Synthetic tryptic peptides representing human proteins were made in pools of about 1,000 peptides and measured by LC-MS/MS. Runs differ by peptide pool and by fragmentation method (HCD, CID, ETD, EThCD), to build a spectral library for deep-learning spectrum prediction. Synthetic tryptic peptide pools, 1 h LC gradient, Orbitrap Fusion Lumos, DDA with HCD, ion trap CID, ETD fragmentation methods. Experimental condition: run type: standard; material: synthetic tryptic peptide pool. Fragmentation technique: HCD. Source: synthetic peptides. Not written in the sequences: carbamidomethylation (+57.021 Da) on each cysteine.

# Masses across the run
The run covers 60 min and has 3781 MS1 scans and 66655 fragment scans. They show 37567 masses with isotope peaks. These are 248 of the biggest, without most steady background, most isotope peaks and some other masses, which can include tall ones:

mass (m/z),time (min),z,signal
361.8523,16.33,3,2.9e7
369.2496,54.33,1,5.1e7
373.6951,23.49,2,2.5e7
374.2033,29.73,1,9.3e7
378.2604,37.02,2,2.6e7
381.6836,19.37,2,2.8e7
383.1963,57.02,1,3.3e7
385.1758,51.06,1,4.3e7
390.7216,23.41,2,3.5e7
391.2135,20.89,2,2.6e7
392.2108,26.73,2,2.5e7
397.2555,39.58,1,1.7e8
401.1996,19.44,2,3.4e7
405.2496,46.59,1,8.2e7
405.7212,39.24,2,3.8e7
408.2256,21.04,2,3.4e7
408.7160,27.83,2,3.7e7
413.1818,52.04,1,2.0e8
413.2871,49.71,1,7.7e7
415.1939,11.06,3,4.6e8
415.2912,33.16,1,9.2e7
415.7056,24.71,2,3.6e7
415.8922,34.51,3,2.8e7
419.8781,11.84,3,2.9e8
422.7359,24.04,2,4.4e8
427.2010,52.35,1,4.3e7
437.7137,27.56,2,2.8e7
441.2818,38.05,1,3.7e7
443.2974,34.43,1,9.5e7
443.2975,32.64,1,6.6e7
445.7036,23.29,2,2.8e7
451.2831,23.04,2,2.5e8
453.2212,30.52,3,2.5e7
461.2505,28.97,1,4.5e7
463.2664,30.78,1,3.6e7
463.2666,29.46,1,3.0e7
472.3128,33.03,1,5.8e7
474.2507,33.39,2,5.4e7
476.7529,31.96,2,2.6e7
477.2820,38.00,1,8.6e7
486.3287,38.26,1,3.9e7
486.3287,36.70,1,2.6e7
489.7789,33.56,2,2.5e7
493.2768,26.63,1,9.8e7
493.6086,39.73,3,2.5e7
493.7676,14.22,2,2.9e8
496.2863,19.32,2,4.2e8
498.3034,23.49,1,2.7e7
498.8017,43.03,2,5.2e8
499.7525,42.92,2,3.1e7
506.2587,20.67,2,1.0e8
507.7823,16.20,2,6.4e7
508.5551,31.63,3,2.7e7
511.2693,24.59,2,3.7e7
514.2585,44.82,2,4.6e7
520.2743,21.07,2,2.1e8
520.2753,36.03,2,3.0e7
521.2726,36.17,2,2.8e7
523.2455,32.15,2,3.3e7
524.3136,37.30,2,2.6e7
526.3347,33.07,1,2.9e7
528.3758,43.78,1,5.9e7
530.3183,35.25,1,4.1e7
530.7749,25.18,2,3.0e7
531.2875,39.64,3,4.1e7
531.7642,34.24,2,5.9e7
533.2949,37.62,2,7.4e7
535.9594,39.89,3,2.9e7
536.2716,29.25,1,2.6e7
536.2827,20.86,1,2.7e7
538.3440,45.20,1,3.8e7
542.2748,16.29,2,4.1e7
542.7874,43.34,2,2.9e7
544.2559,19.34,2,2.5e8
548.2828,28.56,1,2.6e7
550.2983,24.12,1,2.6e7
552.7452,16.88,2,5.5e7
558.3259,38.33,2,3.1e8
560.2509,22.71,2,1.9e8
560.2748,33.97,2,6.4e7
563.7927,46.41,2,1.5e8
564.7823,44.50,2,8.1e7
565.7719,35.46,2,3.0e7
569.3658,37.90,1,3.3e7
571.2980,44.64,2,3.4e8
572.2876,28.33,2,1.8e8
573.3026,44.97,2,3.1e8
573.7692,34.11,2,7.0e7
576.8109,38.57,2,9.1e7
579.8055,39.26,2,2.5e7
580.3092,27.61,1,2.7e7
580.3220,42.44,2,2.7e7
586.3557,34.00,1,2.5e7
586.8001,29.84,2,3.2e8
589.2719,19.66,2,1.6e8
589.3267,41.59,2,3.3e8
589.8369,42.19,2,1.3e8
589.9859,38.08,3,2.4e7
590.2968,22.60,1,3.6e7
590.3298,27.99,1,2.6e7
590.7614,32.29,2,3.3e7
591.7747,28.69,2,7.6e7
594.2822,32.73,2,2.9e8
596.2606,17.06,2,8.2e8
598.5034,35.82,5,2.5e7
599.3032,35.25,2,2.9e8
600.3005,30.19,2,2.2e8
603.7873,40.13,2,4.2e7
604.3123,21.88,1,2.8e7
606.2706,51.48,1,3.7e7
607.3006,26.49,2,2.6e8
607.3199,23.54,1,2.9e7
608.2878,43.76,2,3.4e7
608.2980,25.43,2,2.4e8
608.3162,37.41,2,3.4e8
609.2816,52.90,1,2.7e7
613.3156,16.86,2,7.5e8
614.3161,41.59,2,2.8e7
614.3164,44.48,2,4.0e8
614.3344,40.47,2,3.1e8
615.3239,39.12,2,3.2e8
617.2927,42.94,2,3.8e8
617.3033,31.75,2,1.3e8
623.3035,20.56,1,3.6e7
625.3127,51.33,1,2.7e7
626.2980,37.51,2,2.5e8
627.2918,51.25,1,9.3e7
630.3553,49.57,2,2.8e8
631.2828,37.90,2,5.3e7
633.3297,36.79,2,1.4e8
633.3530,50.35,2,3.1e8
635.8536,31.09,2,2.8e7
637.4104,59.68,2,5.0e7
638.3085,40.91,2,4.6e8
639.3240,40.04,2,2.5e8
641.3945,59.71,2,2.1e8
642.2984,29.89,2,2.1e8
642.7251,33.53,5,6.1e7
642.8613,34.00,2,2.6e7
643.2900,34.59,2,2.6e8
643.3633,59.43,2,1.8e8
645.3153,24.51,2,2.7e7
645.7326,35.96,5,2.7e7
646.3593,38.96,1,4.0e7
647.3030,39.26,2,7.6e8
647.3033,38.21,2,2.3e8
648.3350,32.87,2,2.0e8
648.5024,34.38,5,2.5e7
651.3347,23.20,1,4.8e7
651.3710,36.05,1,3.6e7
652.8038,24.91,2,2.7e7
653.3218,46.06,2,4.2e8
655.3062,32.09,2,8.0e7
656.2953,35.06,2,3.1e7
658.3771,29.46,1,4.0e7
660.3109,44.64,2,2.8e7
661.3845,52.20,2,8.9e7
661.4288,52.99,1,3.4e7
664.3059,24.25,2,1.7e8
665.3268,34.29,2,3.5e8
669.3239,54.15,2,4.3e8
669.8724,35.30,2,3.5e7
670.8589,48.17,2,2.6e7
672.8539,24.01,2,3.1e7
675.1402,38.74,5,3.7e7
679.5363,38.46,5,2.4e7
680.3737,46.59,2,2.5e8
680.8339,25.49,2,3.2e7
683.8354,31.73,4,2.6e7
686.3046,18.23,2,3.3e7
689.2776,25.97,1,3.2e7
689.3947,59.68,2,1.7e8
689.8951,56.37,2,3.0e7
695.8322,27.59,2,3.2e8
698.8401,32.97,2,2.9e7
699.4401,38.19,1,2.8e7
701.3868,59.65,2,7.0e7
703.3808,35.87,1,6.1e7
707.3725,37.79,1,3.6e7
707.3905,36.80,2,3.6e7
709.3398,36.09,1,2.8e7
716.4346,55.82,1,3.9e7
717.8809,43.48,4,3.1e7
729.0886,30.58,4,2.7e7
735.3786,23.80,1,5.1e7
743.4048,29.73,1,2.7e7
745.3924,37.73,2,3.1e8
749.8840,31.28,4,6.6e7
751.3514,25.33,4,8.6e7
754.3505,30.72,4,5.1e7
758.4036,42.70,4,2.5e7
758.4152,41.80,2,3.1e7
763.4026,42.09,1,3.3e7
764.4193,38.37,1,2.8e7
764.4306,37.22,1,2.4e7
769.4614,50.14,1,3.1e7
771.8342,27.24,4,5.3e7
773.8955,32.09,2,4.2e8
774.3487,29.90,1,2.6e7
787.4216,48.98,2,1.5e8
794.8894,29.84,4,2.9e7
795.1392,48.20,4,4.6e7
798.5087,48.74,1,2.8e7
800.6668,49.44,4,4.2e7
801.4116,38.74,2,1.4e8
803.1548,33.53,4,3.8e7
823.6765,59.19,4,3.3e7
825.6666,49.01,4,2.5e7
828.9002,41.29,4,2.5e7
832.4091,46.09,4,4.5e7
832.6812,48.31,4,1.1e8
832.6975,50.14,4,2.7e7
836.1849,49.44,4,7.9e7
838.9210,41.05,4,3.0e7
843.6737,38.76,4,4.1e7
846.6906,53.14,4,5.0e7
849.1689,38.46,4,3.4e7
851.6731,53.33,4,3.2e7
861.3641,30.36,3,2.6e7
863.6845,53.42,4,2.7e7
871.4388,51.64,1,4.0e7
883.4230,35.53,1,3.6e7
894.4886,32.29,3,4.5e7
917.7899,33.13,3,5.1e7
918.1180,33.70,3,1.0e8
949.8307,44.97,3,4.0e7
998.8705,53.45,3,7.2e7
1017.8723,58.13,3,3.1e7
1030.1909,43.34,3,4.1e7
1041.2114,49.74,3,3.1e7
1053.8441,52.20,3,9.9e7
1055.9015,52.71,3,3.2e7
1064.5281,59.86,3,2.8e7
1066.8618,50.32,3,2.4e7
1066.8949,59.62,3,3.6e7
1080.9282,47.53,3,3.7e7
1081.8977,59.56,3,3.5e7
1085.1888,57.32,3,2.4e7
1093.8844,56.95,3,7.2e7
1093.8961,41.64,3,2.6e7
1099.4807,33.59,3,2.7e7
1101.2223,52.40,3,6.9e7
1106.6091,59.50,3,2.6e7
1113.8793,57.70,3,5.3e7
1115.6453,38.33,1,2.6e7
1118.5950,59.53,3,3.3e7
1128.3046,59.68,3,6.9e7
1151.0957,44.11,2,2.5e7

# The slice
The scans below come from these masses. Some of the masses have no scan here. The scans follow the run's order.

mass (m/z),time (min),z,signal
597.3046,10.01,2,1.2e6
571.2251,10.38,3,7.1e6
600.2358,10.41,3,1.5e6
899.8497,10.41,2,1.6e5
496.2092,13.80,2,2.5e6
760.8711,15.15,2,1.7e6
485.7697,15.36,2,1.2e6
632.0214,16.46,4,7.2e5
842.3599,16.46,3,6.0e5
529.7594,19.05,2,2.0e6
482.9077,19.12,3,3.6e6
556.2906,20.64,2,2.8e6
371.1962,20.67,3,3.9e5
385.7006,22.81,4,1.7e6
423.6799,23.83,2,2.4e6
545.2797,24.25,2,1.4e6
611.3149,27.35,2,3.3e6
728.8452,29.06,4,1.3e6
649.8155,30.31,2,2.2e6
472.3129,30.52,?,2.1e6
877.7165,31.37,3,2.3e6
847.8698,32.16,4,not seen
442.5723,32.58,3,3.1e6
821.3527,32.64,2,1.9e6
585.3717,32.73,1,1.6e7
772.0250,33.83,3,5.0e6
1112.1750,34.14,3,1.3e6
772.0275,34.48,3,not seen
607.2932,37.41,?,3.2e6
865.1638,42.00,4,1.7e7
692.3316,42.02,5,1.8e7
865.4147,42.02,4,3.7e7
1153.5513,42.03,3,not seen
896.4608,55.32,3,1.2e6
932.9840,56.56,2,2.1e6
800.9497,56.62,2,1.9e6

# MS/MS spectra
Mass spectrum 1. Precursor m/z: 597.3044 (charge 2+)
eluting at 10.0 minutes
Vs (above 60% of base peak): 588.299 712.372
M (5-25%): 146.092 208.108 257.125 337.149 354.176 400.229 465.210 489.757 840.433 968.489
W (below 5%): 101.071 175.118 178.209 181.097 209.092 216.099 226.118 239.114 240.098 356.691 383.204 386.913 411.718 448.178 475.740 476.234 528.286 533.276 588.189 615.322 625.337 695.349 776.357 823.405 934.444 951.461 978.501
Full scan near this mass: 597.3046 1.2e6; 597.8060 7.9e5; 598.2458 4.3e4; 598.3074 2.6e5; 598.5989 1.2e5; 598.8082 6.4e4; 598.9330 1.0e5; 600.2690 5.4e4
Putative peptide: QPQQPSQPQR 0.99
Identified fragments:
  101.07 a1
  175.12 y1
  208.11 b2-H2O
  209.09 b2-NH3
  216.10 internal-SQ
  226.12 b2
  257.13 internal-QQ
  337.15 b3-NH3
  354.18 b3
  356.69 y6(2+)
  383.20 y3-NH3
  400.23 y3
  411.72 y7-H2O(2+)
  465.21 b4-NH3
  475.74 y8-H2O(2+)
  476.23 y8-NH3(2+)
  528.29 y4
  533.28 y9(2+)
  588.30 precursor-H2O(2+)
  615.32 y5
  695.35 y6-NH3
  712.37 y6
  823.41 y7-NH3
  840.43 y7
  951.46 y8-NH3
  968.49 y8

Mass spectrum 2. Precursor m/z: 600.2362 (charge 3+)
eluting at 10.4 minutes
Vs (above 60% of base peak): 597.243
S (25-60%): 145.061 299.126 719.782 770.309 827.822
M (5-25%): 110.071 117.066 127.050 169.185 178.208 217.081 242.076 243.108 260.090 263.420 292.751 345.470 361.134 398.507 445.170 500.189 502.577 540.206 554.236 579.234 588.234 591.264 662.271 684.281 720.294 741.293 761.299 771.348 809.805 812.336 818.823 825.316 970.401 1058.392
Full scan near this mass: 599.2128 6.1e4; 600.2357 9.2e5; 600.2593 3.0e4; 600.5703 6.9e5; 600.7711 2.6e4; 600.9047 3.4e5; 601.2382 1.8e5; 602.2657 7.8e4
Putative peptide: GSDTDSEHSAAGSPPCHS 0.99
Identified fragments:
  110.07 imm(H)
  117.07 a2
  127.05 b2-H2O
  145.06 b2
  217.08 internal-DT
  242.08 b3-H2O
  243.11 y2
  260.09 b3
  299.13 y5(2+)
  361.13 b4
  500.19 y4
  554.24 y11(2+)
  579.23 y5-H2O
  597.24 y5
  662.27 y13(2+)
  684.28 y6
  719.78 y14(2+)
  720.29 y14(2+)+i
  741.29 y7
  761.30 y15-H2O(2+)
  770.31 y15(2+)
  812.34 y8
  818.82 y16-H2O(2+)
  827.82 y16(2+)
  970.40 y10
  1058.39 b11

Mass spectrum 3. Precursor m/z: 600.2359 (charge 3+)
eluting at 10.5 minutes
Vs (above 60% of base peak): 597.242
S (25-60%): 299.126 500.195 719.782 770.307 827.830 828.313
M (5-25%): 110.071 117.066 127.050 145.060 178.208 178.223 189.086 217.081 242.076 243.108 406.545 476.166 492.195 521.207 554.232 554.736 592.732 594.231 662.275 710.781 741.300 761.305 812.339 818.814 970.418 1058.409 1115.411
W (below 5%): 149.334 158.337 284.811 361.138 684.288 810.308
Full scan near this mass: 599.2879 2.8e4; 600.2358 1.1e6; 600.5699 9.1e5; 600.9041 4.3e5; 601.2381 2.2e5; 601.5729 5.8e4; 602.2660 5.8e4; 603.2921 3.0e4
Same precursor as scan 2 and at about the same time. Recurring here: that scan's y7, y8, y10, y11(2+), y13(2+), y14(2+), y15(2+) and y16(2+).
Putative peptide: GSDTDSEHSAAGSPPCHS 0.99
Identified fragments:
  110.07 imm(H)
  117.07 a2
  127.05 b2-H2O
  145.06 b2
  189.09 internal-DT-CO
  217.08 internal-DT
  242.08 b3-H2O
  243.11 y2
  299.13 y5(2+)
  361.14 b4
  476.17 b5
  500.20 y4
  554.23 y11(2+)
  554.74 y11(2+)+i
  592.73 b13-H2O(2+)
  594.23 precursor-H2O(3+)
  597.24 y5
  662.28 y13(2+)
  684.29 y6
  710.78 y14-H2O(2+)
  719.78 y14(2+)
  741.30 y7
  761.31 y15-H2O(2+)
  770.31 y15(2+)
  812.34 y8
  818.81 y16-H2O(2+)
  827.83 y16(2+)
  970.42 y10
  1058.41 b11
  1115.41 b12

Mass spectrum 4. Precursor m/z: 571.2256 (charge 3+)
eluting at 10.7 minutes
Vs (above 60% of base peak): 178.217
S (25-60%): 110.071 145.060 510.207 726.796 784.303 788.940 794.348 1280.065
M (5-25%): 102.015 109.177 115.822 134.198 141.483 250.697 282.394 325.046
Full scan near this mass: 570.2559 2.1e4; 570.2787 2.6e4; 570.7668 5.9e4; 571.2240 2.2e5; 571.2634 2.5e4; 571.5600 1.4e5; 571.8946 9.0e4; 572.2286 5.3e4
Putative peptide: not identified

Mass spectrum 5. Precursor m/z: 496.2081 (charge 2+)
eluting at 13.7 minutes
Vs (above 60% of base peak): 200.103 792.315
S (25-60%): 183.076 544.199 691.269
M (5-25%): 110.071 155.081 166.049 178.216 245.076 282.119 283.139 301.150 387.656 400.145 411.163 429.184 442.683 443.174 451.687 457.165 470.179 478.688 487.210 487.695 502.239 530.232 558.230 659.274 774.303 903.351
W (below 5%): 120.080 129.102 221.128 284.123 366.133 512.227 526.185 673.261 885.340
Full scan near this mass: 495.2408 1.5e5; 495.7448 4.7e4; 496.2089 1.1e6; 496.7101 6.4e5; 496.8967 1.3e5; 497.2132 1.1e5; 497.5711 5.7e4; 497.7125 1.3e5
Putative peptide: AQTFSGHED 0.99
Identified fragments:
  110.07 imm(H)
  120.08 imm(F)
  183.08 b2-NH3
  200.10 b2
  245.08 y2-H2O
  282.12 internal-SGH
  283.14 b3-H2O
  284.12 b3-NH3
  301.15 b3
  387.66 y7-H2O(2+)
  400.15 y3
  411.16 internal-SGHE
  429.18 internal-FSGH
  451.69 y8-H2O(2+)
  457.17 y4
  487.70 precursor-NH3(2+)
  526.19 y5-H2O
  544.20 y5
  673.26 y6-H2O
  691.27 y6
  774.30 y7-H2O
  792.32 y7
  903.35 y8-NH3

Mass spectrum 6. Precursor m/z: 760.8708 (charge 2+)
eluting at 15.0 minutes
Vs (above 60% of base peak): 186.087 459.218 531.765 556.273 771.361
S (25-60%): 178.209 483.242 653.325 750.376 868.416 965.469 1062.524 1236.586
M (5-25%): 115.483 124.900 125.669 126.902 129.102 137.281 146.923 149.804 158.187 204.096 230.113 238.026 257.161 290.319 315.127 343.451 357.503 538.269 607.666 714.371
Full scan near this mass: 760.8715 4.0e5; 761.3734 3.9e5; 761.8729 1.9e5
Putative peptide: GGAVGGEKDPPPPGTQG 0.90
Identified fragments:
  186.09 b3
  204.10 y2
  230.11 internal-TQ
  459.22 y5
  483.24 b11(2+)
  531.77 b12(2+)
  538.27 y6-H2O
  556.27 y6
  653.33 y7
  750.38 y8
  771.36 b9
  868.42 b10
  965.47 b11
  1062.52 b12
  1236.59 y13

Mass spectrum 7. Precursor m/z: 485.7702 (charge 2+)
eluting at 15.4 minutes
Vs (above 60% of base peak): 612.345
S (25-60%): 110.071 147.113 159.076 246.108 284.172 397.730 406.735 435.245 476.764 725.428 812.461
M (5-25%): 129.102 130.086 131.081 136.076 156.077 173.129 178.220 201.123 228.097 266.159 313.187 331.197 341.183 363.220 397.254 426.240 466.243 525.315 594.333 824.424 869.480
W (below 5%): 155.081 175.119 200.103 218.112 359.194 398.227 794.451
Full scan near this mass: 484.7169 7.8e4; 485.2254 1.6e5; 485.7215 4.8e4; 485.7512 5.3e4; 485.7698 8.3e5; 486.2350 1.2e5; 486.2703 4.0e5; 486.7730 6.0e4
Putative peptide: TGSLSQLHK 0.99
Identified fragments:
  110.07 imm(H)
  129.10 y1-H2O
  130.09 y1-NH3
  131.08 a2
  147.11 y1
  159.08 b2
  173.13 internal-SL-CO
  201.12 internal-SL
  218.11 a3
  228.10 b3-H2O
  246.11 b3
  266.16 y2-H2O
  284.17 y2
  331.20 a4
  341.18 b4-H2O
  359.19 b4
  363.22 y6(2+)
  397.25 y3
  397.73 y7-H2O(2+)
  398.23 y7-H2O(2+)+i
  406.74 y7(2+)
  426.24 y8-H2O(2+)
  435.25 y8(2+)
  466.24 internal-SQLH
  476.76 precursor-H2O(2+)
  525.32 y4
  594.33 y5-H2O
  612.35 y5
  725.43 y6
  794.45 y7-H2O
  812.46 y7
  824.42 b8
  869.48 y8

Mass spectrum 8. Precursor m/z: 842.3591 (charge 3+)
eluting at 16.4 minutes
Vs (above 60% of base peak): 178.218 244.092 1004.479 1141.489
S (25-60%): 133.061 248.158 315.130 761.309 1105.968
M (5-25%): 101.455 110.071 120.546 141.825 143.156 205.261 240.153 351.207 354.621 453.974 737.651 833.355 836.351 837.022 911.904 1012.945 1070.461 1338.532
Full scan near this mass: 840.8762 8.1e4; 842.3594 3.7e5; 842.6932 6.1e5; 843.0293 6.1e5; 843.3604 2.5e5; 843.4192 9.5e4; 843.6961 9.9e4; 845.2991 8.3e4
Putative peptide: DQAADSDHPSSAHSDPESLGGTDTK 0.90
Identified fragments:
  110.07 imm(H)
  244.09 b2
  248.16 y2
  315.13 b3
  737.65 y22(3+)
  761.31 b15(2+)
  836.35 precursor-H2O(3+)
  911.90 y18(2+)
  1004.48 y10
  1012.95 y20(2+)
  1070.46 y21(2+)
  1105.97 y22(2+)
  1141.49 y23(2+)

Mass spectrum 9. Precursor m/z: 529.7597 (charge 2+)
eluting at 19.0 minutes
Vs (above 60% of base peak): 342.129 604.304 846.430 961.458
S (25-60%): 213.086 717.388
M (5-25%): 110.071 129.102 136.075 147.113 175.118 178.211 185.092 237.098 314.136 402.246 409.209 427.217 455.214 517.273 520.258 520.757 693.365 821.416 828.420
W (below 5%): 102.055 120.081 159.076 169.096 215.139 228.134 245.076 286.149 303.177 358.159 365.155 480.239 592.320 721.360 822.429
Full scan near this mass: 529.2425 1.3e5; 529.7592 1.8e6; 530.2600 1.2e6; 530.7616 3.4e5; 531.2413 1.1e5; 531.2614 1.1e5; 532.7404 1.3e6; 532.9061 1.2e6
Putative peptide: PDEISDVQR 0.99
Identified fragments:
  102.06 imm(E)
  175.12 y1
  185.09 a2
  213.09 b2
  228.13 internal-VQ
  245.08 internal-DE
  286.15 y2-NH3
  303.18 y2
  314.14 a3
  342.13 b3
  358.16 internal-DEI
  402.25 y3
  427.22 a4
  455.21 b4
  517.27 y4
  520.76 precursor-H2O(2+)
  604.30 y5
  717.39 y6
  828.42 y7-H2O
  846.43 y7
  961.46 y8

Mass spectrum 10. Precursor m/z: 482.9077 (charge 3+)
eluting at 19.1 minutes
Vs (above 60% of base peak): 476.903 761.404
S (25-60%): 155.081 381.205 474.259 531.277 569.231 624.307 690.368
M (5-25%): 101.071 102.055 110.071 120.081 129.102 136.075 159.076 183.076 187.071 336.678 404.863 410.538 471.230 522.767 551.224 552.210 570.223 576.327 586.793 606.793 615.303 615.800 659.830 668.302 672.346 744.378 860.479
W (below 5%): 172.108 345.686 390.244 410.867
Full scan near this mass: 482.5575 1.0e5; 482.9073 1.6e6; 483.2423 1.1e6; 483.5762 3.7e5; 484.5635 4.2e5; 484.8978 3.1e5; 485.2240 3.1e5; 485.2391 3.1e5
Putative peptide: QAGENSVANWRSK 0.99
Identified fragments:
  101.07 a1
  102.06 imm(E)
  129.10 y1-H2O
  159.08 internal-GE-CO
  172.11 a2
  183.08 b2-NH3
  187.07 internal-GE
  336.68 y5-H2O(2+)
  345.69 y5(2+)
  381.21 y6(2+)
  390.24 y3
  471.23 internal-VANW
  474.26 y8(2+)
  476.90 precursor-H2O(3+)
  522.77 y9-NH3(2+)
  531.28 y9(2+)
  569.23 b6-H2O
  570.22 b6-NH3
  576.33 y4
  586.79 y10-H2O(2+)
  615.30 y11-H2O(2+)
  615.80 y11-NH3(2+)
  624.31 y11(2+)
  659.83 y12(2+)
  668.30 b7-H2O
  672.35 y5-H2O
  690.37 y5
  744.38 y6-NH3
  761.40 y6
  860.48 y7

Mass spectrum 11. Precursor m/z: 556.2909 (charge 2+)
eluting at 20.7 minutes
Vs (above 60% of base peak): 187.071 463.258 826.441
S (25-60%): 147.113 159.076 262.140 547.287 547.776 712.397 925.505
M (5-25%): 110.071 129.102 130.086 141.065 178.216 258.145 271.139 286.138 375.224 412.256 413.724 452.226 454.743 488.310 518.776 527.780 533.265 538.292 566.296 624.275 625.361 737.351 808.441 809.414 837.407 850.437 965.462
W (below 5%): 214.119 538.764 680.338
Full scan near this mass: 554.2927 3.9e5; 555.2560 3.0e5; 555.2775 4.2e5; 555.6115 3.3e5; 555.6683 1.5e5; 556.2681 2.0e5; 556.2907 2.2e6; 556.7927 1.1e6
Putative peptide: GEVNSHLLDK 0.99
Identified fragments:
  110.07 imm(H)
  129.10 y1-H2O
  130.09 y1-NH3
  147.11 y1
  159.08 a2
  187.07 b2
  214.12 internal-VN
  258.15 a3
  262.14 y2
  286.14 b3
  375.22 y3
  413.72 y7(2+)
  452.23 internal-NSHL
  454.74 y8-NH3(2+)
  463.26 y8(2+)
  488.31 y4
  518.78 y9-H2O(2+)
  527.78 y9(2+)
  547.29 precursor-H2O(2+)
  547.78 precursor-NH3(2+)
  624.28 b6
  625.36 y5
  712.40 y6
  737.35 b7
  809.41 y7-NH3
  826.44 y7
  850.44 b8
  925.51 y8
  965.46 b9

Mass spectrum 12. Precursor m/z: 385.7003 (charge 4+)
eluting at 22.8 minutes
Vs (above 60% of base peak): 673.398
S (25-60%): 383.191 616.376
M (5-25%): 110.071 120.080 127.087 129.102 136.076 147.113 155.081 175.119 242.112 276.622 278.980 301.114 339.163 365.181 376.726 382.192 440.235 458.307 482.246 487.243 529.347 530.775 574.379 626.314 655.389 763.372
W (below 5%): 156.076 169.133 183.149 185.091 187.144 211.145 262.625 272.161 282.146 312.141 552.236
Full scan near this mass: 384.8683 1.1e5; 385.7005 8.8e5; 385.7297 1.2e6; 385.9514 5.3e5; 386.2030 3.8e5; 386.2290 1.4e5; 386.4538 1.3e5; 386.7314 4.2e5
Putative peptide: PPSTPPSLHWHQR 0.99
Identified fragments:
  110.07 imm(H)
  175.12 y1
  282.15 b3
  365.18 b4-H2O
  382.19 y5(2+)
  383.19 b4
  440.24 y3
  482.25 y7(2+)
  530.78 y8(2+)
  626.31 y4
  763.37 y5

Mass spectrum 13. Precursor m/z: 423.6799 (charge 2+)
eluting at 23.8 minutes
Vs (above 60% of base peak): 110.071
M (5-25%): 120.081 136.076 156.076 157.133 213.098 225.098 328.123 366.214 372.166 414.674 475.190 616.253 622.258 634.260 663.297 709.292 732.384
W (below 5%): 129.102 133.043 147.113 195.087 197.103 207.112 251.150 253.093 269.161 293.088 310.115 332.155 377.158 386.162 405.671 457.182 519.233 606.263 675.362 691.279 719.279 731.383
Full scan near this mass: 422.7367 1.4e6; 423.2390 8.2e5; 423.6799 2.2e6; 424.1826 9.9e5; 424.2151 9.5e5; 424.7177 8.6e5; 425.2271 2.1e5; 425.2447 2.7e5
Putative peptide: HSFFDHG 0.99
Identified fragments:
  110.07 imm(H)
  120.08 imm(F)
  195.09 y2-H2O
  197.10 a2
  213.10 y2
  225.10 b2
  253.09 internal-DH
  310.12 y3-H2O
  328.12 y3
  372.17 b3
  377.16 b6-H2O(2+)
  386.16 b6(2+)
  414.67 precursor-H2O(2+)
  457.18 y4-H2O
  475.19 y4
  519.23 b4
  606.26 a5
  616.25 b5-H2O
  622.26 y5
  634.26 b5
  691.28 y6-H2O
  709.29 y6

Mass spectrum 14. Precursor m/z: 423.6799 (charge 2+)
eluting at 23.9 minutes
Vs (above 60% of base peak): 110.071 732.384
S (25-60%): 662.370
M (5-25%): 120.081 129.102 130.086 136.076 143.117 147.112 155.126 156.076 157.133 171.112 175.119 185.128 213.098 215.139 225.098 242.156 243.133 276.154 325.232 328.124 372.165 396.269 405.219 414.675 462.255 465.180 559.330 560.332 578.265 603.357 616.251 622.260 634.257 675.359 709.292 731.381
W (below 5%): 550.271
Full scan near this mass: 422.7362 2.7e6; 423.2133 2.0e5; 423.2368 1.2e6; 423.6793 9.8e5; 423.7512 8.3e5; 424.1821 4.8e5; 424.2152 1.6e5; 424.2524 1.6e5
Same precursor as scan 13 and at about the same time. Recurring here: scan 13's b2, b3, b5, y2, y3, y5 and y6.
Putative peptide: HSFFDHG 0.99
Identified fragments:
  110.07 imm(H)
  120.08 imm(F)
  213.10 y2
  225.10 b2
  328.12 y3
  372.17 b3
  414.68 precursor-H2O(2+)
  616.25 b5-H2O
  622.26 y5
  634.26 b5
  709.29 y6

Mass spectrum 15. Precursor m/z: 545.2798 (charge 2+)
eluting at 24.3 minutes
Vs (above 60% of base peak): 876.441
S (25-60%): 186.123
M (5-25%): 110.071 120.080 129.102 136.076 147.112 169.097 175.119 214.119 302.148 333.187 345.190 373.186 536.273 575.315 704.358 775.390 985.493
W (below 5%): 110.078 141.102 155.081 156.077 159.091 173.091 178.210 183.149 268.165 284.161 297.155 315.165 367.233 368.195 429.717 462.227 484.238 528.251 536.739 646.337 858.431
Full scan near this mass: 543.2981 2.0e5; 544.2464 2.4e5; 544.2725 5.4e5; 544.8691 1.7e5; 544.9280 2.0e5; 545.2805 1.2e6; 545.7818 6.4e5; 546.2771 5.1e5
Putative peptide: NVTAEIEGTR 0.99
Identified fragments:
  155.08 internal-TA-H2O
  173.09 internal-TA
  175.12 y1
  186.12 a2
  214.12 b2
  297.16 b3-H2O
  315.17 b3
  333.19 y3
  368.20 b4-H2O
  429.72 y8-H2O(2+)
  462.23 y4
  536.27 precursor-H2O(2+)
  575.32 y5
  704.36 y6
  775.39 y7
  858.43 y8-H2O
  876.44 y8

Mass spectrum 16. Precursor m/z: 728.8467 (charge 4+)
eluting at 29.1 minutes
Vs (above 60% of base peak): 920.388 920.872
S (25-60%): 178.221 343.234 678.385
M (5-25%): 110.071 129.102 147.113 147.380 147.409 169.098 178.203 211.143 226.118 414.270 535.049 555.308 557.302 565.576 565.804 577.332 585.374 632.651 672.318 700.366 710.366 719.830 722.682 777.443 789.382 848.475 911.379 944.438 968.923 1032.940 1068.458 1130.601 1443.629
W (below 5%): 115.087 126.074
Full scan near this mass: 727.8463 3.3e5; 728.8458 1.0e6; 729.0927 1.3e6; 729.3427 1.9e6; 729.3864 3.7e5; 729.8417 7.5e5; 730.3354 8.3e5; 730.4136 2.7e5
Putative peptide: SEDRVELDSQSPHDEDPQAVTYAPVK 0.90
Identified fragments:
  110.07 imm(H)
  129.10 y1-H2O
  147.11 y1
  169.10 internal-AP
  226.12 internal-PQ
  343.23 y3
  414.27 y4
  577.33 y5
  672.32 b12(2+)
  678.39 y6
  777.44 y7
  848.48 y8
  911.38 b16-H2O(2+)
  920.39 b16(2+)
  944.44 b8
  968.92 b17(2+)
  1032.94 b18(2+)
  1068.46 b19(2+)

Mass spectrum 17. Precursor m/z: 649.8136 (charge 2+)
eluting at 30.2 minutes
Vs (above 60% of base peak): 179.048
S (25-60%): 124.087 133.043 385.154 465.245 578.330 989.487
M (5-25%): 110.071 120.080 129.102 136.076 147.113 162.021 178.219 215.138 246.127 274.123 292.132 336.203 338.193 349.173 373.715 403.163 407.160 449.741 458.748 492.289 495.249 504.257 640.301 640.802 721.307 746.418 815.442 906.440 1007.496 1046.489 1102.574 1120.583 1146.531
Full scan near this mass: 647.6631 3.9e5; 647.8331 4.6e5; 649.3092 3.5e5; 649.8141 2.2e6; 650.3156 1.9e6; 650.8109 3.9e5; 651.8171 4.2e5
Putative peptide: VVHELPACTLC 0.99
Identified fragments:
  110.07 imm(H)
  133.04 imm(C(cam))
  179.05 y1
  215.14 internal-TL
  274.12 y2-H2O
  292.13 y2
  336.20 b3
  338.19 b6(2+)
  373.72 b7(2+)
  465.25 b4
  495.25 b9-H2O(2+)
  504.26 b9(2+)
  578.33 b5
  640.80 precursor-H2O(2+)
  721.31 y6
  746.42 b7
  906.44 b8
  989.49 b9-H2O
  1007.50 b9
  1102.57 b10-H2O
  1120.58 b10

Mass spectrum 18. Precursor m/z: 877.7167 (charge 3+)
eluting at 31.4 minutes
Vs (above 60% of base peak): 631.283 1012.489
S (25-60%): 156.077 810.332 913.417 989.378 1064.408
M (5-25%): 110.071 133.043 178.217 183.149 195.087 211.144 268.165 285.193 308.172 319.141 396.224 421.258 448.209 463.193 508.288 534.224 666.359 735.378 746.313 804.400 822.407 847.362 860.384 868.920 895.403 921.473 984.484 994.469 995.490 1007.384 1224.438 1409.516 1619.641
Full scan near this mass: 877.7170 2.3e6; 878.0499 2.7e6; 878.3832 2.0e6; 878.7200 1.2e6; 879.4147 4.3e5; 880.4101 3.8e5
Putative peptide: GHILSGTSCVPLGQCGCTDPAGSYH 0.99
Identified fragments:
  110.07 imm(H)
  133.04 imm(C(cam))
  156.08 y1
  183.15 internal-PL-CO
  195.09 b2
  211.14 internal-PL
  268.17 internal-PLG
  308.17 b3
  319.14 y2
  396.22 internal-PLGQ
  421.26 b4
  448.21 b9-H2O(2+)
  463.19 y4
  508.29 b5
  534.22 y5
  631.28 y6
  666.36 b7
  735.38 b8-H2O
  746.31 y7
  810.33 y15(2+)
  847.36 y8
  895.40 b9-H2O
  913.42 b9
  984.48 a10
  989.38 y9-H2O
  994.47 b10-H2O
  1007.38 y9
  1012.49 b10
  1064.41 y10
  1224.44 y11
  1409.52 y13
  1619.64 y15

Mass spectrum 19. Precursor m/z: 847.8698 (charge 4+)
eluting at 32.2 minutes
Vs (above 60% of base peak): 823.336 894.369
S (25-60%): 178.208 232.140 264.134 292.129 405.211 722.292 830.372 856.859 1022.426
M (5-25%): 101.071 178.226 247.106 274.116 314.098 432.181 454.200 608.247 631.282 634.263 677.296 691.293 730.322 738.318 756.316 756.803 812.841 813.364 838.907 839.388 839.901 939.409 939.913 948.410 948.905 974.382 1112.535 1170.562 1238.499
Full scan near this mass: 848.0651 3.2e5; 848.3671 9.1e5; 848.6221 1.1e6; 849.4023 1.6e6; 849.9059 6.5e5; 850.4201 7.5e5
Putative peptide: QYLPSGMEHSMHMISPSPNNQQATNTCDGR 0.90
Identified fragments:
  101.07 a1
  232.14 y2
  264.13 a2
  274.12 b2-H2O
  292.13 b2
  405.21 b3
  454.20 internal-PNNQ
  608.25 y5
  631.28 b11(2+)
  691.29 b12-NH3(2+)
  722.29 y6
  738.32 y13(2+)
  756.32 b13-H2O(2+)
  756.80 b13-NH3(2+)
  812.84 b14-H2O(2+)
  813.36 b14-NH3(2+)
  823.34 y7
  830.37 y15(2+)
  856.86 b15-NH3(2+)
  894.37 y8
  948.41 b17-H2O(2+)
  948.91 b17-NH3(2+)
  1022.43 y9

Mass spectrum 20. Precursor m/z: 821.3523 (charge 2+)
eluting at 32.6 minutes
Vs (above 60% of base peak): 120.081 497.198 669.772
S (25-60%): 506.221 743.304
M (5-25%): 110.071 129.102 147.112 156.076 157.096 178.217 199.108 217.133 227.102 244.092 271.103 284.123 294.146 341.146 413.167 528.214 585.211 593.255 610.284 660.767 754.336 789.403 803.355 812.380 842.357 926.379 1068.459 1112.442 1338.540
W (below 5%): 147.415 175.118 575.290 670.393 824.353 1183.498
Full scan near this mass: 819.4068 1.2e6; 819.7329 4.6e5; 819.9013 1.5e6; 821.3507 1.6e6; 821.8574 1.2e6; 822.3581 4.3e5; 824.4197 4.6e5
Putative peptide: GVFPEGEGDGSLPEDH 0.99
Identified fragments:
  110.07 imm(H)
  120.08 imm(F)
  129.10 a2
  156.08 y1
  157.10 b2
  199.11 internal-PE-CO
  227.10 internal-PE
  244.09 internal-GEG
  271.10 y2
  284.12 internal-PEG
  413.17 internal-PEGE
  497.20 y4
  528.21 y10(2+)
  585.21 internal-PEGEGD
  610.28 y5
  660.77 y13-H2O(2+)
  669.77 y13(2+)
  743.30 y14(2+)
  754.34 y7
  926.38 y9
  1112.44 y11
  1338.54 y13

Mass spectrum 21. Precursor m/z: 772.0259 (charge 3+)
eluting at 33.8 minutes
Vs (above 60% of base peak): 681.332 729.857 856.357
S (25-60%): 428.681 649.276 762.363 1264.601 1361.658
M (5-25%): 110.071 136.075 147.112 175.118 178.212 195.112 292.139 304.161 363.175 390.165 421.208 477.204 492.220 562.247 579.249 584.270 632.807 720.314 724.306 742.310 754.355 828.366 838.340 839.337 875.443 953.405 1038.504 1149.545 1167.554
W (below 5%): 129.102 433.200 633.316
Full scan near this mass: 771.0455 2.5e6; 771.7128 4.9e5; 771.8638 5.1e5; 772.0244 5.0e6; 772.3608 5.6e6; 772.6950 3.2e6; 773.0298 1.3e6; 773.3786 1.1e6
Putative peptide: PGHAESYNPPPEYLLSEEER 0.99
Identified fragments:
  110.07 imm(H)
  136.08 imm(Y)
  175.12 y1
  195.11 internal-PP
  292.14 b3
  304.16 y2
  363.18 b4
  390.17 internal-PEY
  421.21 internal-PPPE
  428.68 b8(2+)
  433.20 y3
  477.20 b9(2+)
  492.22 b5
  562.25 y4
  579.25 b6
  584.27 y9(2+)
  632.81 y10(2+)
  633.32 y10(2+)+i
  649.28 y5
  681.33 y11(2+)
  720.31 b13(2+)
  724.31 b7-H2O
  729.86 y12(2+)
  742.31 b7
  762.36 y6
  828.37 a8
  838.34 b8-H2O
  839.34 b8-NH3
  856.36 b8
  875.44 y7
  953.41 b9
  1038.50 y8
  1149.55 y9-H2O
  1167.55 y9
  1264.60 y10
  1361.66 y11

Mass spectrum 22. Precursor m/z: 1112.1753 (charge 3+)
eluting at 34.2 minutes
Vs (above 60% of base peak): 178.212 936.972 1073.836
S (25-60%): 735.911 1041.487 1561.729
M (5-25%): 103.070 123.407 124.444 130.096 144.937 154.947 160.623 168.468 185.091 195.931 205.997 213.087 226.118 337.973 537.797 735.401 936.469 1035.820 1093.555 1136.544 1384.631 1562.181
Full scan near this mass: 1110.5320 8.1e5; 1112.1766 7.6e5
Putative peptide: DPPQECSTFSPTDSGEEPGQ(deam)LSPGVQFQRR 0.15 / DPPQECSTFSPTDSGEEPGQLSPGVQFQ(deam)RR 0.15 / DPPQECSTFSPTDSGEEPGQLSPGVQ(deam)FQRR 0.15 / DPPQECSTFSPTDSGEEPGQLSPGVQFQRR as its M+1 isotope 0.15
Identified fragments under the best match:
  185.09 a2
  213.09 b2
  537.80 y9(2+)
  735.91 y13(2+)
  936.97 y17(2+)
  1041.49 y28(3+)
  1073.84 y29(3+)
  1093.56 y20(2+)
  1384.63 y25(2+)
  1561.73 y28(2+)

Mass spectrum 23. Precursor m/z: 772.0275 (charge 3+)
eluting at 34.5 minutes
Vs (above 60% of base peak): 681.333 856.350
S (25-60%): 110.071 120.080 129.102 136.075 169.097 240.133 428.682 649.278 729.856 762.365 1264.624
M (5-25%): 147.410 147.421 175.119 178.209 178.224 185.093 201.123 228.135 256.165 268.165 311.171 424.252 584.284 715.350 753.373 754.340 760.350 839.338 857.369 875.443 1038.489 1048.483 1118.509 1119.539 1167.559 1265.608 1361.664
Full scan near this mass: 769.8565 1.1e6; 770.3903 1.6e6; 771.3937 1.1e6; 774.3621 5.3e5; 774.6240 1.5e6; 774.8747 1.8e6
The same precursor as scan 21. Recurring here: that scan's y7, y8, y9, y9(2+), y10, y11, y11(2+) and y12(2+).
Putative peptide: PGHAESYNPPPEYLLSEEER 0.90
Identified fragments:
  110.07 imm(H)
  136.08 imm(Y)
  175.12 y1
  201.12 internal-LS
  428.68 b8(2+)
  584.28 y9(2+)
  649.28 y5
  681.33 y11(2+)
  729.86 y12(2+)
  762.37 y6
  839.34 b8-NH3
  856.35 b8
  875.44 y7
  1038.49 y8
  1167.56 y9
  1264.62 y10
  1265.61 y10+i
  1361.66 y11

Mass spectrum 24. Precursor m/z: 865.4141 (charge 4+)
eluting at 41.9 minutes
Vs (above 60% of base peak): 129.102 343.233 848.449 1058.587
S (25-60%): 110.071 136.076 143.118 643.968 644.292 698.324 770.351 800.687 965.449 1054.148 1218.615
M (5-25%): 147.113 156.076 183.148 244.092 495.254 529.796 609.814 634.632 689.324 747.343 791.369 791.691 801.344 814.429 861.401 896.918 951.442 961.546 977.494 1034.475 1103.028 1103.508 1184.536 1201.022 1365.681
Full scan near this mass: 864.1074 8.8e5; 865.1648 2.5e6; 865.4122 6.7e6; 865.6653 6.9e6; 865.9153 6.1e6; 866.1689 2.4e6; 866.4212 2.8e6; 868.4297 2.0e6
Putative peptide: GLKDESLAYIYHCQNHYFCPIGFEATPVK as its M+1 isotope 0.90
Identified fragments:
  110.07 imm(H)
  129.10 y1-H2O
  136.08 imm(Y)
  143.12 a2
  147.11 y1
  343.23 y3
  529.80 y10(2+)
  609.81 y11(2+)
  643.97 b16(3+)
  644.29 b16(3+)+i
  698.32 b17(3+)
  747.34 b18(3+)
  800.69 b19(3+)
  814.43 b8
  848.45 y8
  896.92 b15(2+)
  961.55 y9
  965.45 b16(2+)
  977.49 b9
  1034.48 y17(2+)
  1058.59 y10
  1184.54 y19(2+)
  1218.62 y11
  1365.68 y12

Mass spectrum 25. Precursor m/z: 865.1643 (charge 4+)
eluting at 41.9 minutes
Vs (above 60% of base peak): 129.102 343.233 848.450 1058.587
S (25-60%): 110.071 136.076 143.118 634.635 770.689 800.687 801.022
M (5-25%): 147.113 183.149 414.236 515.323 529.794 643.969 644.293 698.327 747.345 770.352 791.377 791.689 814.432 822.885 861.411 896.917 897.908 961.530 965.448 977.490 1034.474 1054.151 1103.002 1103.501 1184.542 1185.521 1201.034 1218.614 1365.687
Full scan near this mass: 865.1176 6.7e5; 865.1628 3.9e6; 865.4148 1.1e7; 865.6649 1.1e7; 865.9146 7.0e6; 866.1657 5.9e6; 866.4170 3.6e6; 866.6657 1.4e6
Putative peptide: GLKDESLAYIYHCQNHYFCPIGFEATPVK 0.99
Identified fragments:
  110.07 imm(H)
  129.10 y1-H2O
  136.08 imm(Y)
  143.12 a2
  147.11 y1
  343.23 y3
  414.24 b4
  515.32 y5
  529.79 y10(2+)
  643.97 b16(3+)
  644.29 b16(3+)+i
  698.33 b17(3+)
  747.35 b18(3+)
  800.69 b19(3+)
  801.02 b19(3+)+i
  814.43 b8
  848.45 y8
  896.92 b15(2+)
  961.53 y9
  965.45 b16(2+)
  977.49 b9
  1034.47 y17(2+)
  1058.59 y10
  1103.00 y18(2+)
  1103.50 y18(2+)+i
  1184.54 y19(2+)
  1218.61 y11
  1365.69 y12

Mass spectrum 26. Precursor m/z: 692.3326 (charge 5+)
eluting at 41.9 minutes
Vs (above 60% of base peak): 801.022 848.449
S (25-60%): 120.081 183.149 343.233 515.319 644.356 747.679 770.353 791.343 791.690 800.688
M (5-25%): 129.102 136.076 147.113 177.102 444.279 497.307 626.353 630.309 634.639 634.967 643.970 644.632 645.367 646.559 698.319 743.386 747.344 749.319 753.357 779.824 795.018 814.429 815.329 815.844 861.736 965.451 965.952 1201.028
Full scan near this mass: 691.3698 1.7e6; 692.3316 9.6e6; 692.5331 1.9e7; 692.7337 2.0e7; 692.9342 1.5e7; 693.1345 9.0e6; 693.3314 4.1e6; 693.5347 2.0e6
The same neutral mass as scan 25, at another charge and at about the same time. Recurring here: scan 25's b16(3+), b17(3+), b18(3+), b19(3+), y1, y3, y5 and y8.
Putative peptide: GLKDESLAYIYHCQNHYFCPIGFEATPVK 0.90
Identified fragments:
  120.08 imm(F)
  129.10 y1-H2O
  136.08 imm(Y)
  147.11 y1
  343.23 y3
  444.28 y4
  497.31 y5-H2O
  515.32 y5
  626.35 y6-H2O
  630.31 b6
  643.97 b16(3+)
  644.36 y6
  645.37 y6+i
  698.32 b17(3+)
  743.39 b7
  747.34 b18(3+)
  747.68 b18(3+)+i
  800.69 b19(3+)
  801.02 b19(3+)+i
  814.43 b8
  848.45 y8
  965.45 b16(2+)
  965.95 b16(2+)+i

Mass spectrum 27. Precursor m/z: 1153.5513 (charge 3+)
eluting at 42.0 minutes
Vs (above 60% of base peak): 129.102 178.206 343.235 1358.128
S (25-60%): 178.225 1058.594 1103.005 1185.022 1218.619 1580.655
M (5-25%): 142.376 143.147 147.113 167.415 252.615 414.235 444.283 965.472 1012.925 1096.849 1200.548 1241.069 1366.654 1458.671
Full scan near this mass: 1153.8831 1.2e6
Putative peptide: GLKDESLAYIYHCQNHYFCPIGFEATPVK as its M+1 isotope 0.90
Identified fragments:
  129.10 y1-H2O
  147.11 y1
  343.24 y3
  414.24 b4
  444.28 y4
  1058.59 y10
  1103.01 y18(2+)
  1218.62 y11
  1241.07 y20(2+)
  1358.13 y22(2+)

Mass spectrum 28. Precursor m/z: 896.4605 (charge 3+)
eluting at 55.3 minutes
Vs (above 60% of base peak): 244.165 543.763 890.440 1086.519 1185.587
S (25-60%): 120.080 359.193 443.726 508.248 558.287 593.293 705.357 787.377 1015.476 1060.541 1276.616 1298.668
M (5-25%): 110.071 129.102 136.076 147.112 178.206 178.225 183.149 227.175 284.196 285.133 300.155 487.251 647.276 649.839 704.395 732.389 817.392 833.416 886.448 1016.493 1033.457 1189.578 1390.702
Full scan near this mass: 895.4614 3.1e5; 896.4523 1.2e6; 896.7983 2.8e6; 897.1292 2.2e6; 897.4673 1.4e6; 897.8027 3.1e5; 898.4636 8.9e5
Putative peptide: FHGSASSLVEAVLISEGLGQFAQDPK 0.99
Identified fragments:
  110.07 imm(H)
  120.08 imm(F)
  129.10 y1-H2O
  147.11 y1
  227.18 internal-LI
  244.17 y2
  284.20 internal-AVL
  285.13 b2
  300.16 internal-VEA
  359.19 y3
  443.73 b9(2+)
  487.25 y4
  508.25 b10(2+)
  543.76 b11(2+)
  558.29 y5
  593.29 b12(2+)
  649.84 b13(2+)
  705.36 y6
  787.38 b8
  833.42 y7
  886.45 b9
  890.44 y8
  1015.48 b10
  1016.49 b10+i
  1060.54 y10
  1086.52 b11
  1185.59 b12
  1189.58 y11
  1276.62 y12
  1298.67 b13

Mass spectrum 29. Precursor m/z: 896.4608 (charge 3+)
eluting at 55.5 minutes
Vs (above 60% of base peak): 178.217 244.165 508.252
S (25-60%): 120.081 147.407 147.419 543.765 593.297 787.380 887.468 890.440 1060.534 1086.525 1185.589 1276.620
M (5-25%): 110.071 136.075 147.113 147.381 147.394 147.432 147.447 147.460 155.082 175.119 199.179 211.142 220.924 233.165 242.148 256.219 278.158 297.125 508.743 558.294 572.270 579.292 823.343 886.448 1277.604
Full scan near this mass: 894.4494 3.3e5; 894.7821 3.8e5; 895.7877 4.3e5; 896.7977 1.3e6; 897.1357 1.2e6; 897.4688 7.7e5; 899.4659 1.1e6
Same precursor as scan 28 and at about the same time. The peaks in common include scan 28's b12, b12(2+), y1, y2, y5, y8, y10 and y12.
Putative peptide: FHGSASSLVEAVLISEGLGQFAQDPK 0.90
Identified fragments:
  110.07 imm(H)
  120.08 imm(F)
  147.11 y1
  244.17 y2
  508.25 b10(2+)
  543.77 b11(2+)
  558.29 y5
  593.30 b12(2+)
  787.38 b8
  886.45 b9
  890.44 y8
  1060.53 y10
  1086.53 b11
  1185.59 b12
  1276.62 y12
  1277.60 y12+i

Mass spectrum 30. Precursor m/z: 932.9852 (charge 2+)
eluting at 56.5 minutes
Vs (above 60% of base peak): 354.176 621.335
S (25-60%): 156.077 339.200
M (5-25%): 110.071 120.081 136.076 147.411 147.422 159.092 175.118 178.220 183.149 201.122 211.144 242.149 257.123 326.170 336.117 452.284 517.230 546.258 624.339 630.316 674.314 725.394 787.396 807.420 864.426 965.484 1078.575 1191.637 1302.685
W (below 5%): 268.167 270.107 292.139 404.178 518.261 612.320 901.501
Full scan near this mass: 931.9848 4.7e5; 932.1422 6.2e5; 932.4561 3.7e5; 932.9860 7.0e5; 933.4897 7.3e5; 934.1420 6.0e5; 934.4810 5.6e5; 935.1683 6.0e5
Putative peptide: YGDPIQILTGWPGIPTH 0.99
Identified fragments:
  110.07 imm(H)
  136.08 imm(Y)
  156.08 y1
  159.09 imm(W)
  183.15 internal-PI-CO
  211.14 internal-PI
  242.15 internal-IQ
  257.12 y2
  268.17 internal-PGI
  270.11 internal-GDP
  326.17 internal-DPI
  336.12 b3
  339.20 internal-PIQ
  354.18 y3
  452.28 internal-PIQI
  518.26 a5
  546.26 b5
  621.34 y6
  674.31 b6
  787.40 b7
  807.42 y7
  864.43 y8
  965.48 y9
  1078.58 y10
  1191.64 y11
  1302.69 y12-NH3

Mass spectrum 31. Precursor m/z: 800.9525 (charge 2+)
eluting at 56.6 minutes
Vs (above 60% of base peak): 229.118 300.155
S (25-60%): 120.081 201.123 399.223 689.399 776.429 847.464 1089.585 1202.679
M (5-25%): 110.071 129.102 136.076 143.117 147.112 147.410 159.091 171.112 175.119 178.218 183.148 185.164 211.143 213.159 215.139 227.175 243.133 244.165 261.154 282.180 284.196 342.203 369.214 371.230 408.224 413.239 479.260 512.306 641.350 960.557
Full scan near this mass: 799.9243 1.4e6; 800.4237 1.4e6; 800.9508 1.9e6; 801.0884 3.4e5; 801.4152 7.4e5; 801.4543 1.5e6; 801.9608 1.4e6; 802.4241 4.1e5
Putative peptide: DLAVLELASPLAFNK 0.99
Identified fragments:
  120.08 imm(F)
  129.10 y1-H2O
  143.12 internal-AV-CO
  147.11 y1
  171.11 internal-AV
  183.15 internal-PL-CO
  185.16 internal-VL-CO
  201.12 a2
  211.14 internal-PL
  213.16 internal-VL
  215.14 internal-LE-CO
  229.12 b2
  243.13 internal-LE
  261.15 y2
  282.18 internal-PLA
  284.20 internal-LAV
  300.16 b3
  342.20 internal-VLE
  369.21 internal-LASP
  371.23 a4
  399.22 b4
  408.22 y3
  413.24 internal-AVLE
  479.26 y4
  512.31 b5
  641.35 b6
  689.40 y6
  776.43 y7
  847.46 y8
  960.56 y9
  1089.59 y10
  1202.68 y11

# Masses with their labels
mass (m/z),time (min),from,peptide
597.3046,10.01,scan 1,QPQQPSQPQR
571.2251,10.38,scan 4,unlabelled
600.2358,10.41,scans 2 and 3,GSDTDSEHSAAGSPPCHS
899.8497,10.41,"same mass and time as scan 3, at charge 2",GSDTDSEHSAAGSPPCHS
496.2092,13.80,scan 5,AQTFSGHED
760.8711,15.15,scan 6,GGAVGGEKDPPPPGTQG
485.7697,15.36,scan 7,TGSLSQLHK
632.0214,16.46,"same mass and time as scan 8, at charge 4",DQAADSDHPSSAHSDPESLGGTDTK
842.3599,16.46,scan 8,DQAADSDHPSSAHSDPESLGGTDTK
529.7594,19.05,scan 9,PDEISDVQR
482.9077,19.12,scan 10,QAGENSVANWRSK
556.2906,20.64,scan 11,GEVNSHLLDK
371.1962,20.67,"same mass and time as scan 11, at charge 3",GEVNSHLLDK
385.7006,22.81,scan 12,PPSTPPSLHWHQR
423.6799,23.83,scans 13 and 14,HSFFDHG
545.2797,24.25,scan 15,NVTAEIEGTR
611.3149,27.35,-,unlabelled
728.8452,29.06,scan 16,SEDRVELDSQSPHDEDPQAVTYAPVK
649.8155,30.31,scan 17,VVHELPACTLC
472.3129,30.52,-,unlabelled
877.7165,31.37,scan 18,GHILSGTSCVPLGQCGCTDPAGSYH
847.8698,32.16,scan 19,QYLPSGMEHSMHMISPSPNNQQATNTCDGR
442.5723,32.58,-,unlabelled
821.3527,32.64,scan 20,GVFPEGEGDGSLPEDH
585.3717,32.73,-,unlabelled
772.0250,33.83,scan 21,PGHAESYNPPPEYLLSEEER
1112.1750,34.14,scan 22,DPPQECSTFSPTDSGEEPGQ(deam)LSPGVQFQRR (only a guess)
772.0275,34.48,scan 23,PGHAESYNPPPEYLLSEEER
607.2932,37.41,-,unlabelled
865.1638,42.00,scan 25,GLKDESLAYIYHCQNHYFCPIGFEATPVK
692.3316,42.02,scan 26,GLKDESLAYIYHCQNHYFCPIGFEATPVK
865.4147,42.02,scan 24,GLKDESLAYIYHCQNHYFCPIGFEATPVK as its M+1 isotope
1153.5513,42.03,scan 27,GLKDESLAYIYHCQNHYFCPIGFEATPVK as its M+1 isotope
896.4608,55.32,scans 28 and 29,FHGSASSLVEAVLISEGLGQFAQDPK
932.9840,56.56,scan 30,YGDPIQILTGWPGIPTH
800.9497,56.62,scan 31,DLAVLELASPLAFNK